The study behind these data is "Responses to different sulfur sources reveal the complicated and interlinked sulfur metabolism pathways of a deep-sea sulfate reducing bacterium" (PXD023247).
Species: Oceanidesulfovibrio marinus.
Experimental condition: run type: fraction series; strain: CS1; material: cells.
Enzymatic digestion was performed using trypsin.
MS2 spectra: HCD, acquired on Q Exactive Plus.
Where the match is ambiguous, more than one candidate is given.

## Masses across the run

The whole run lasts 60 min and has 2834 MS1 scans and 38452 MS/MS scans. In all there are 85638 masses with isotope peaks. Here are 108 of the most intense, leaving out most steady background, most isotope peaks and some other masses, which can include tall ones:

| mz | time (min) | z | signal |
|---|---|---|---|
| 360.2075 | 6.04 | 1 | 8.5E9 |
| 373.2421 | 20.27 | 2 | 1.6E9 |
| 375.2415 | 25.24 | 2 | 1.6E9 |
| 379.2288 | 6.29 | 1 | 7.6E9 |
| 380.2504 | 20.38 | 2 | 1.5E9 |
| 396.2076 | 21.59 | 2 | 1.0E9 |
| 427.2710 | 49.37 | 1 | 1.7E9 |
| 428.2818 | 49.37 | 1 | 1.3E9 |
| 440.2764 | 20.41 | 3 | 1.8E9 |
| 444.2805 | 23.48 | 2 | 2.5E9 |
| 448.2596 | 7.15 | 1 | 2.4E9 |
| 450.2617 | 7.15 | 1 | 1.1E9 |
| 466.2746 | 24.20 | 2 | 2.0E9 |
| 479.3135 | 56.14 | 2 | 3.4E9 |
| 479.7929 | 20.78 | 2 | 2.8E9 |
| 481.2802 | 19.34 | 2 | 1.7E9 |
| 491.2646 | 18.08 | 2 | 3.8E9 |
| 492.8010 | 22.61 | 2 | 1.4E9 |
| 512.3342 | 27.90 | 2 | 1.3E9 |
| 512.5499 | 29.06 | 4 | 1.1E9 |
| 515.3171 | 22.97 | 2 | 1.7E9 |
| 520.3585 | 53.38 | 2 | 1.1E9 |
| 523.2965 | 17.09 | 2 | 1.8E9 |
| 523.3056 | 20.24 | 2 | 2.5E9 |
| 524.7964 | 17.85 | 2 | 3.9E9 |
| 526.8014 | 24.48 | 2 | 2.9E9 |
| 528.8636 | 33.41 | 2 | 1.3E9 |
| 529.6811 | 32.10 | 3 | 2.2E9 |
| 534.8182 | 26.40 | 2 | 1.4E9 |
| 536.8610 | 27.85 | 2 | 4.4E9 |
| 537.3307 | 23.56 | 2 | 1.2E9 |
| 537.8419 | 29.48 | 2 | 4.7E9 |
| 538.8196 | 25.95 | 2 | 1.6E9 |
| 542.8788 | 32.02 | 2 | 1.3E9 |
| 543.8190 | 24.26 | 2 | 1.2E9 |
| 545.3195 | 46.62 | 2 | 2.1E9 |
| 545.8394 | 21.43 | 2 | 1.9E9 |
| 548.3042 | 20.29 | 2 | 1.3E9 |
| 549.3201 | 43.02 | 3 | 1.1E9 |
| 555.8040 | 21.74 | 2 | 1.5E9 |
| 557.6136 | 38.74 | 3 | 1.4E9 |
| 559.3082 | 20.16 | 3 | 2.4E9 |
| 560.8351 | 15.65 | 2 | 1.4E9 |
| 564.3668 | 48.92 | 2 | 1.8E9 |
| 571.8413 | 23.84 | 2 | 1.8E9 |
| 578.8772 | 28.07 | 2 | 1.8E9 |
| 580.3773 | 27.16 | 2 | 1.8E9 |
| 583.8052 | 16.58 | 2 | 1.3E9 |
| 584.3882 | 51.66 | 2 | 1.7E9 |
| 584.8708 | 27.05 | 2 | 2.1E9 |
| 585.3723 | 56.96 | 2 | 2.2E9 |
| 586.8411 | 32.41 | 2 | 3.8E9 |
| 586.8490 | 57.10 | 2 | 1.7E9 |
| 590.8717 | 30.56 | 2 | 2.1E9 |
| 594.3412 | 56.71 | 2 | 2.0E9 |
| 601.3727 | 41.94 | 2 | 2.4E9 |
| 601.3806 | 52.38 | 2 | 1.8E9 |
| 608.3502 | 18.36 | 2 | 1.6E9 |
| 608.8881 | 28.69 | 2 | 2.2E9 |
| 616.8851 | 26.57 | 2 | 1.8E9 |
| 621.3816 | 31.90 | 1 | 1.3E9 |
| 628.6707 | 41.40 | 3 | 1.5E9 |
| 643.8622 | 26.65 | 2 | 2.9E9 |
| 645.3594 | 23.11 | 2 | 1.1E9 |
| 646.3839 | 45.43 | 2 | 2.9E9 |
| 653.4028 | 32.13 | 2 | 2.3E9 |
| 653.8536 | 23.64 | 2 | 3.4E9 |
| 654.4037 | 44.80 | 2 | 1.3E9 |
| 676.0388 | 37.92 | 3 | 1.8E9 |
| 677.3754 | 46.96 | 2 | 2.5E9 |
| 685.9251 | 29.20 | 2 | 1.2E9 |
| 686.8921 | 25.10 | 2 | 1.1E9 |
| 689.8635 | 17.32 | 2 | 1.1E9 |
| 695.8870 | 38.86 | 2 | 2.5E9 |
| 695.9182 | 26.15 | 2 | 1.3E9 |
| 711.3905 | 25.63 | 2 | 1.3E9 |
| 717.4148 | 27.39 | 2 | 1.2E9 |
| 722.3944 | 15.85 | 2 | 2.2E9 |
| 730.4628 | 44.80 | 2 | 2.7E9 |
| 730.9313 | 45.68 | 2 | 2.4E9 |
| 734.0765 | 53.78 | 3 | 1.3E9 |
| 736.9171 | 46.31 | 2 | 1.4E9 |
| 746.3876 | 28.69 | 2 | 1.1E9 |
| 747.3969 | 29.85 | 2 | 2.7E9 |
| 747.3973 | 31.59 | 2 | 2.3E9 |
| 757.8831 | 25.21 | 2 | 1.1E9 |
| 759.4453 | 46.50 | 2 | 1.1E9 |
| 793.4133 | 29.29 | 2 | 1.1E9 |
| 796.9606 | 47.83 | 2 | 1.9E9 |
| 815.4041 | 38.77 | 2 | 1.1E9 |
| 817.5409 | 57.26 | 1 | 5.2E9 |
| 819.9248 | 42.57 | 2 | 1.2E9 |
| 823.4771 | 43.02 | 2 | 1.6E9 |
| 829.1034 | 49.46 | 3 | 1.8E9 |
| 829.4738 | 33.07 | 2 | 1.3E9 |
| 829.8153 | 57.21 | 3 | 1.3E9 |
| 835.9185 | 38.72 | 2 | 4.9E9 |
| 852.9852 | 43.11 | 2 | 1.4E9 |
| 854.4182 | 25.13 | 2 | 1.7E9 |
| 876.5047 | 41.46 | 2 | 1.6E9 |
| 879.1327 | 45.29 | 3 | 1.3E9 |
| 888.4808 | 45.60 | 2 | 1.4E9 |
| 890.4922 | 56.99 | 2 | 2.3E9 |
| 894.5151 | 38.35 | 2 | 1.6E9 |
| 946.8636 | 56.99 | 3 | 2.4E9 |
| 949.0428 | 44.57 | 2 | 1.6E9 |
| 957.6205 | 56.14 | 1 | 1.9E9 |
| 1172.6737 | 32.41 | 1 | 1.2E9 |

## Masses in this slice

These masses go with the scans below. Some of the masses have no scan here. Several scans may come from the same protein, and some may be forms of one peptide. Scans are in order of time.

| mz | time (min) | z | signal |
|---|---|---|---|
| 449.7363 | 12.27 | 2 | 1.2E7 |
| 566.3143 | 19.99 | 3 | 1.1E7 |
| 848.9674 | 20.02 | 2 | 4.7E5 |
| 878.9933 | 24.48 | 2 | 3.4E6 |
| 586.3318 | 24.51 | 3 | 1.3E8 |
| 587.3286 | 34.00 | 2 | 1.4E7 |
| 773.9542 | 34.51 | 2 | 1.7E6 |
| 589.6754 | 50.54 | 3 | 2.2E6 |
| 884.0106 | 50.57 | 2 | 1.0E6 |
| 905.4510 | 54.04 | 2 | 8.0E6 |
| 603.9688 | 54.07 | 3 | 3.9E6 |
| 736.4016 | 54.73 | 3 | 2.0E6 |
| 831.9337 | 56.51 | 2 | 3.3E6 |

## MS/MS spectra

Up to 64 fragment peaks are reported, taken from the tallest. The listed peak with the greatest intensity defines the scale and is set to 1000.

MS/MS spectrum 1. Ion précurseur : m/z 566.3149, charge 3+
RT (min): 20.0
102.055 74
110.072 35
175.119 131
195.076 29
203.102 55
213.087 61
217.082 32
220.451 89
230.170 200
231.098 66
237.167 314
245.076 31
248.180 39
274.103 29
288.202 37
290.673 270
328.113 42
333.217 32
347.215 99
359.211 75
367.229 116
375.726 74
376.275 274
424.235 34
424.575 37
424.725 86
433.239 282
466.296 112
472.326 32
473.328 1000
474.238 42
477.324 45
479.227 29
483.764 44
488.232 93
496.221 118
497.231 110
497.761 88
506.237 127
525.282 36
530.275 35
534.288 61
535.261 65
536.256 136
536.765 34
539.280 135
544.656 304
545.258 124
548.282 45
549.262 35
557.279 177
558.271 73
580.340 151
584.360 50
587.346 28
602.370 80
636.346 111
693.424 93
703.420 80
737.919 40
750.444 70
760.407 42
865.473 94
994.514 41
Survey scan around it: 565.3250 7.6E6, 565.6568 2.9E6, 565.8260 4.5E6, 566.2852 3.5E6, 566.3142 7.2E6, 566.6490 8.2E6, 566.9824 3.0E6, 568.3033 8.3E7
Peak identities: 473.328: y2, 237.167: y2++, 433.239: b6++, 376.275: y1, 290.673: b3++, 230.170: intact tag, 580.340: b3, 539.280: b8-H2O++, 367.229: b1, 466.296: b2, 347.215: b4++, 865.473: b6, 693.424: b4, 497.761: b7++, 424.725: b6-NH3++, 602.370: y3, 703.420: y4, 102.055: E immonium, 375.726: b5++, 750.444: b5, 231.098: int(ET), 213.087: int(ET-H2O), 203.102: int(ET-CO), 584.360: y3-H2O, 548.282: b8++, 994.514: b7, 110.072: H immonium, 424.235: b6-H2O++, 217.082: int(DE-CO), 245.076: int(DE)
Proposed peptide: [+229.1629]-HVNLGDETEPK[+229.1629]
Certainty: very strong

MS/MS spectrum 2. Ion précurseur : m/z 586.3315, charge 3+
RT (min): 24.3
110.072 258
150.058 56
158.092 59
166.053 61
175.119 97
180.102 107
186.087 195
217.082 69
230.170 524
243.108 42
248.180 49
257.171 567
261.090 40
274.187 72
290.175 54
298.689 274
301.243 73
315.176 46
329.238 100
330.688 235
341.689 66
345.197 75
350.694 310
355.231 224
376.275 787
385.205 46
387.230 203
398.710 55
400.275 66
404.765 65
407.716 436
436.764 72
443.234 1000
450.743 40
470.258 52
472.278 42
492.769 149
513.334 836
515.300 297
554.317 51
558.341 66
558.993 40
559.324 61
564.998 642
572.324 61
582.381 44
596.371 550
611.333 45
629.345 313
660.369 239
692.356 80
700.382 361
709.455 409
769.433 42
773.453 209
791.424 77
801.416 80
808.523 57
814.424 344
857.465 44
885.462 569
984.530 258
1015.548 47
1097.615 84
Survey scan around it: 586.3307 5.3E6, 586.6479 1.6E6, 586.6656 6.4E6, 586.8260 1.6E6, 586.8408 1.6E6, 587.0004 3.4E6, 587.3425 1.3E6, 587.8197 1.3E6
Peak identities: 513.334: y2, 376.275: y1, 564.998: prec-CH4SO+++, 885.462: b8, 257.171: y2++, 596.371: y3-CH4SO, 230.170: intact tag, 709.455: y4-CH4SO, 700.382: b6, 814.424: b7, 629.345: b5, 515.300: b3, 298.689: y3-CH4SO++, 110.072: H immonium, 984.530: b9, 660.369: y3, 330.688: y3++, 355.231: y4-CH4SO++, 773.453: y4, 387.230: y4++, 186.087: int(AN), 329.238: b1, 1097.615: b10, 301.243: a1, 436.764: y5++, 400.275: b2, 404.765: y5-CH4SO++, 572.324: b4, 158.092: int(AN-CO), 808.523: y5-CH4SO, 554.317: b4-H2O, 611.333: b5-H2O, 857.465: a8, 243.108: int(GAN), 472.278: y6++
Proposed peptide: [+229.1629]-VADGGANAVLM[+15.9949]HK[+229.1629]
Certainty: very strong

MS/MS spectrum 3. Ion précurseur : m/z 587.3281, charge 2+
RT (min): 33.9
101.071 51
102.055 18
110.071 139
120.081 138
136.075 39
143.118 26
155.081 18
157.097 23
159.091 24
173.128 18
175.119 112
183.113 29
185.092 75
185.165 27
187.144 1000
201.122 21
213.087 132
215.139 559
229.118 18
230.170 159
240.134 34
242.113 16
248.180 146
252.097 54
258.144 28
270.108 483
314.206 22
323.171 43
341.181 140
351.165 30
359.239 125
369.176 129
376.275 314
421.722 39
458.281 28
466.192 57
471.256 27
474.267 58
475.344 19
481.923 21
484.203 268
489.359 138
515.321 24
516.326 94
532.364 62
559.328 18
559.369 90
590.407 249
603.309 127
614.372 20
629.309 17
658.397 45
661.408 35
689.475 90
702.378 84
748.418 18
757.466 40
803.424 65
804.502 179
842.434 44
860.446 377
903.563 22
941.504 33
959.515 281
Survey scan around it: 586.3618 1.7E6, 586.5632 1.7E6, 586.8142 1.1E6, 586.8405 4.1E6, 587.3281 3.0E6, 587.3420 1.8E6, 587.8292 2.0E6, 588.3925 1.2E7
Peak identities: 187.144: a2, 215.139: b2, 860.446: y8, 959.515: y9, 603.309: y5, 359.239: y3, 175.119: y1, 702.378: y6, 803.424: y7, 474.267: y4, 842.434: y8-H2O, 421.722: y8-H2O++, 240.134: int(VGT-H2O), 941.504: y9-H2O, 183.113: int(TV-H2O), 258.144: int(VGT), 471.256: y9-H2O++, 157.097: int(VG), 314.206: b3, 201.122: int(TV), 102.055: E immonium, 229.118: int(VE), 173.128: int(TV-CO)
Proposed peptide: TLVGTVEDAIR
Certainty: very strong

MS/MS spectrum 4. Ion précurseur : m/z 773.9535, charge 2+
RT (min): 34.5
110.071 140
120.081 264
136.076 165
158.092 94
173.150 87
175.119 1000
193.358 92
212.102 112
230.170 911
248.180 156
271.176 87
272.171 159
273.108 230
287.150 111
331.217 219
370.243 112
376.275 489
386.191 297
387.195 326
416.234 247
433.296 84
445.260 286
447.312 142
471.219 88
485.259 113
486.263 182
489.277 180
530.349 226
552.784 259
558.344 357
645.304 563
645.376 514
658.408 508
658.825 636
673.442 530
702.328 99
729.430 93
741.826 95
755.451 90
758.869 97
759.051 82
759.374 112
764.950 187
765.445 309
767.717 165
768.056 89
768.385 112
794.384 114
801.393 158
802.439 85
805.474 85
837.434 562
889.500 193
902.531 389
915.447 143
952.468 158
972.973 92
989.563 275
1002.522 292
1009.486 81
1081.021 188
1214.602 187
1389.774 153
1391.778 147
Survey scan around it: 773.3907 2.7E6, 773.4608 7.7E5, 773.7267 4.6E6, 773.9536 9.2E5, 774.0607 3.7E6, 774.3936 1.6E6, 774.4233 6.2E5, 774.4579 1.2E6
Peak identities: 230.170: intact tag, 645.376: b4, 658.408: y4, 376.275: y1, 902.531: y6, 558.344: b3, 765.445: prec-NH3++, 445.260: b2, 989.563: y7, 120.081: F immonium, 530.349: a3, 331.217: b1, 889.500: b6, 764.950: prec-H2O++, 447.312: y2, 805.474: y5
Proposed peptide: [+229.1629]-TNISPFPNAK[+229.1629]
Certainty: very strong

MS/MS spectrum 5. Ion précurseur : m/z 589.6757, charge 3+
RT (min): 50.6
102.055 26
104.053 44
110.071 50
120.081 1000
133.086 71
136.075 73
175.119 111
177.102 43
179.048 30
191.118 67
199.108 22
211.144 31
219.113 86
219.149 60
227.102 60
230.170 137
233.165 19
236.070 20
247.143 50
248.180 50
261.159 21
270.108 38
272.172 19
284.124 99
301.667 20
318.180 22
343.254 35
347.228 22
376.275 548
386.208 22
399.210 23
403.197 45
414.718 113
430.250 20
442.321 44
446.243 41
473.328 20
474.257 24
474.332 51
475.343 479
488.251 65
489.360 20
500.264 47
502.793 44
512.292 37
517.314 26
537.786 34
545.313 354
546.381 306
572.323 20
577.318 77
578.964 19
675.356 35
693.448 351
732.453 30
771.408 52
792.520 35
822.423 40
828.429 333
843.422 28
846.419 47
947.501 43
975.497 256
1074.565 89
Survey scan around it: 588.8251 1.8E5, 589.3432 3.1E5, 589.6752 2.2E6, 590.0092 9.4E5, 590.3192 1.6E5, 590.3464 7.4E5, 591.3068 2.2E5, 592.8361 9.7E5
Peak identities: 120.081: F immonium, 376.275: y1, 475.343: y2, 545.313: b3, 693.448: y4, 828.429: b6, 546.381: y3, 975.497: b7, 230.170: intact tag, 284.124: int(PEG), 1074.565: b8, 219.113: int(FA), 191.118: int(FA-CO), 219.149: int(FV-CO), 227.102: int(PE), 771.408: b5, 247.143: int(FV), 947.501: a7, 446.243: b2, 792.520: y5, 102.055: E immonium, 517.314: a3, 318.180: int(VFA), 199.108: int(PE-CO), 347.228: y4++
Proposed peptide: [+229.1629]-DTVPEGFVFAVK[+229.1629]
Certainty: very strong

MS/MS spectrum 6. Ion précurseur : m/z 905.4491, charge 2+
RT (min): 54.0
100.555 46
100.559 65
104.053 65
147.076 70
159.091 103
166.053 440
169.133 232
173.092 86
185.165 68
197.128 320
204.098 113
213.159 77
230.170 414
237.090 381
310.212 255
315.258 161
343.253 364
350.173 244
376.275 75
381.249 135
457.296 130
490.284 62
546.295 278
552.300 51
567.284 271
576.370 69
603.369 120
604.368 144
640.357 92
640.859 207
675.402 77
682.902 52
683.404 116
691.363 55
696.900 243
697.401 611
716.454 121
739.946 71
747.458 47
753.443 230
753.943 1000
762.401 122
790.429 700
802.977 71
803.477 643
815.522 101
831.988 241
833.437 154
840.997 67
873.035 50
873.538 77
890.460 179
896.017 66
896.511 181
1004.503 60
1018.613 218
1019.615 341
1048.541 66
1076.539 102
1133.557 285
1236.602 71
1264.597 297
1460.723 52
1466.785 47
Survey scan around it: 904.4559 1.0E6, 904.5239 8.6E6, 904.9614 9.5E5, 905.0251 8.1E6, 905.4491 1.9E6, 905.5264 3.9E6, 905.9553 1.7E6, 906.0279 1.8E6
Peak identities: 166.053: y1, 230.170: intact tag, 237.090: y2, 343.253: b1, 1264.597: b10, 1133.557: b9, 546.295: y5, 310.212: int(PVL), 350.173: y3, 890.460: b7, 315.258: a1, 833.437: b6, 381.249: int(PVLA), 762.401: b5, 159.091: W immonium, 1076.539: b8, 173.092: y2-CH4SO, 1236.602: a10, 1048.541: a8, 104.053: M immonium, 691.363: b4, 1460.723: b12
Proposed peptide: [+229.1629]-IC[+57.0215]STAAGWGMPVLAM[+15.9949]
Certainty: very strong

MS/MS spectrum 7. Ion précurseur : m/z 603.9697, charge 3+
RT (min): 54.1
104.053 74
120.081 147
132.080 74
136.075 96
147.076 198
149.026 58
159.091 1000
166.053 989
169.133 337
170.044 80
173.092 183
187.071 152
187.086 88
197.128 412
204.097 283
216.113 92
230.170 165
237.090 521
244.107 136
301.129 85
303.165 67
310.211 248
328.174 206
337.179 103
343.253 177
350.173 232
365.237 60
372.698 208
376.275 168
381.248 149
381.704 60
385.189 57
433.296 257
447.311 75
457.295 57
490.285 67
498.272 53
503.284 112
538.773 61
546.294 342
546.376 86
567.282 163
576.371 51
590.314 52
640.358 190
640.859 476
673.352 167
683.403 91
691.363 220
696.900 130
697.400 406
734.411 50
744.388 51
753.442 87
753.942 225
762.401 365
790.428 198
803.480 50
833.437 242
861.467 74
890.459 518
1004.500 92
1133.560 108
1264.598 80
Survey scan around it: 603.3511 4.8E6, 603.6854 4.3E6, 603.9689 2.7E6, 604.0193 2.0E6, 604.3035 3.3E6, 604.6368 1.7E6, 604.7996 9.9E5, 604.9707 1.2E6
The same neutral mass as scan 6, at another charge and at about the same time. Recurring here: scan 6's b6, b7, b9, b10, y1, y2, y3 and y5.
Peak identities: 159.091: W immonium, 166.053: y1, 237.090: y2, 890.459: b7, 197.128: int(PV), 762.401: b5, 546.294: y5, 169.133: int(PV-CO), 310.211: int(PVL), 833.437: b6, 350.173: y3, 691.363: b4, 173.092: y2-CH4SO, 343.253: b1, 673.352: b4-H2O, 230.170: intact tag, 381.248: int(PVLA), 244.107: int(GW), 503.284: b2, 1133.560: b9, 216.113: int(GW-CO), 301.129: int(GWG), 1264.598: b10, 104.053: M immonium, 385.189: int(GMPV), 590.314: b3, 744.388: b5-H2O
Proposed peptide: [+229.1629]-IC[+57.0215]STAAGWGMPVLAM[+15.9949]
Certainty: very strong

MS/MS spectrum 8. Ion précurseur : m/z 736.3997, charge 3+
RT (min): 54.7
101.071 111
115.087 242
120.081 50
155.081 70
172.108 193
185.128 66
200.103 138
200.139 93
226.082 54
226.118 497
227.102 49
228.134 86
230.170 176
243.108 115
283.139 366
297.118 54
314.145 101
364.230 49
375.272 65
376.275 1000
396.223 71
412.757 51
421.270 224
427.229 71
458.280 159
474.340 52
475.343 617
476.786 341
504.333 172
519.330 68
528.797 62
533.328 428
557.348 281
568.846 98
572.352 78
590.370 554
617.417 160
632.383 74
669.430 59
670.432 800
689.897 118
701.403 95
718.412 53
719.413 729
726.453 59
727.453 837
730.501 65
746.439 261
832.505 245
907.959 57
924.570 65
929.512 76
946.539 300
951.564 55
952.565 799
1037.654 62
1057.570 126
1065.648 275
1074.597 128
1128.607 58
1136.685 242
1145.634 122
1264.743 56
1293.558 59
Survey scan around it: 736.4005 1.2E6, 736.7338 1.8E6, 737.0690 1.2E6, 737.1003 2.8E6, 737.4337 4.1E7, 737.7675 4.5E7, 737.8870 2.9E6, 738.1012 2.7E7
Peak identities: 376.275: y1, 230.170: intact tag, 504.333: y2, 617.417: y3, 101.071: Q immonium, 730.501: y4, 1293.558: b9
Proposed peptide: [+229.1629]-DTSWIC[+57.0215]DEGLAILQK[+229.1629]
Certainty: weak

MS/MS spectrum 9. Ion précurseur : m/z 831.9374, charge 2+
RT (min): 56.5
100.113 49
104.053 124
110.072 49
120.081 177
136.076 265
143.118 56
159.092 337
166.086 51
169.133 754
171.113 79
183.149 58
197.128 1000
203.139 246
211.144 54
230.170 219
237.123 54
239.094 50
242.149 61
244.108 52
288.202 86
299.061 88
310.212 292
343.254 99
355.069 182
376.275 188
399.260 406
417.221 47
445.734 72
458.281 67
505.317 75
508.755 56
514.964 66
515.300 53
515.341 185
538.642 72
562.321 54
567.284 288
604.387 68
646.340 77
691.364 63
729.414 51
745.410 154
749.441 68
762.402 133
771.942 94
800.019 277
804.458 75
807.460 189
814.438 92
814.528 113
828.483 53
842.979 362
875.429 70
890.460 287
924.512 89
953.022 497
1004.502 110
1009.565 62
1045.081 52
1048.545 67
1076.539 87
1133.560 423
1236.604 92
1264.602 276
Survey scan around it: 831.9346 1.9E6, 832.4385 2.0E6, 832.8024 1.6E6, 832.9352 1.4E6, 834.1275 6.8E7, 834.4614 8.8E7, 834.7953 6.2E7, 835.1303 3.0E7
Against scan 6, the neutral mass is about 147.02 Da lighter. Recurring here: that scan's b1, b4, b5, b7, b8, b9 and b10.
Peak identities: 1133.560: b9, 399.260: y4, 159.092: W immonium, 310.212: int(PVL), 890.460: b7, 1264.602: b10, 203.139: y2, 230.170: intact tag, 762.402: b5, 104.053: M immonium, 343.254: b1, 1236.604: a10, 1076.539: b8, 1048.545: a8, 691.364: b4, 562.321: a3
Proposed peptide: [+229.1629]-IC[+57.0215]STAAGWGMPVLA
Certainty: strong

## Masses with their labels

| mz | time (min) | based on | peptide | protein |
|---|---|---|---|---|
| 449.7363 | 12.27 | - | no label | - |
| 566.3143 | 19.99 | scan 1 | [+229.1629]-HVNLGDETEPK[+229.1629] | 2-amino-3,7-dideoxy-D-threo-hept-6-ulosonate synthase (A0A6P1ZNY8) |
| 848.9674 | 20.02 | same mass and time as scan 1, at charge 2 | [+229.1629]-HVNLGDETEPK[+229.1629] | 2-amino-3,7-dideoxy-D-threo-hept-6-ulosonate synthase (A0A6P1ZNY8) |
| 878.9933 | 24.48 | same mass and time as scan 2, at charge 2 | [+229.1629]-VADGGANAVLM[+15.9949]HK[+229.1629] | 2-amino-3,7-dideoxy-D-threo-hept-6-ulosonate synthase (A0A6P1ZNY8) |
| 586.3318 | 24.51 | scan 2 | [+229.1629]-VADGGANAVLM[+15.9949]HK[+229.1629] | 2-amino-3,7-dideoxy-D-threo-hept-6-ulosonate synthase (A0A6P1ZNY8) |
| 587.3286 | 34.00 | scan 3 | TLVGTVEDAIR | 2-amino-3,7-dideoxy-D-threo-hept-6-ulosonate synthase (A0A6P1ZNY8) |
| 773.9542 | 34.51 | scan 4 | [+229.1629]-TNISPFPNAK[+229.1629] | 2-amino-3,7-dideoxy-D-threo-hept-6-ulosonate synthase (A0A6P1ZNY8) |
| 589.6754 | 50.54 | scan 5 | [+229.1629]-DTVPEGFVFAVK[+229.1629] | DUF72 domain-containing protein (A0A6P1ZLC4) |
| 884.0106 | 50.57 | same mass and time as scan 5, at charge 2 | [+229.1629]-DTVPEGFVFAVK[+229.1629] | DUF72 domain-containing protein (A0A6P1ZLC4) |
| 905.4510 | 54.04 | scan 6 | [+229.1629]-IC[+57.0215]STAAGWGMPVLAM[+15.9949] | 2-amino-3,7-dideoxy-D-threo-hept-6-ulosonate synthase (A0A6P1ZNY8) |
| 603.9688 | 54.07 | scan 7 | [+229.1629]-IC[+57.0215]STAAGWGMPVLAM[+15.9949] | 2-amino-3,7-dideoxy-D-threo-hept-6-ulosonate synthase (A0A6P1ZNY8) |
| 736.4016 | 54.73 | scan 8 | [+229.1629]-DTSWIC[+57.0215]DEGLAILQK[+229.1629] (uncertain) | DUF72 domain-containing protein (A0A6P1ZLC4), if the peptide is right |
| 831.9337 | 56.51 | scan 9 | [+229.1629]-IC[+57.0215]STAAGWGMPVLA | 2-amino-3,7-dideoxy-D-threo-hept-6-ulosonate synthase (A0A6P1ZNY8) |

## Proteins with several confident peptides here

- Scans 1, 2, 3, 4, 6, 7 and 9: 6 peptides of 2-amino-3,7-dideoxy-D-threo-hept-6-ulosonate synthase (DQK91_05055, A0A6P1ZNY8). These scans cover residues 47-59, 83-103, 112-122 and 130-144 of its 268 residues.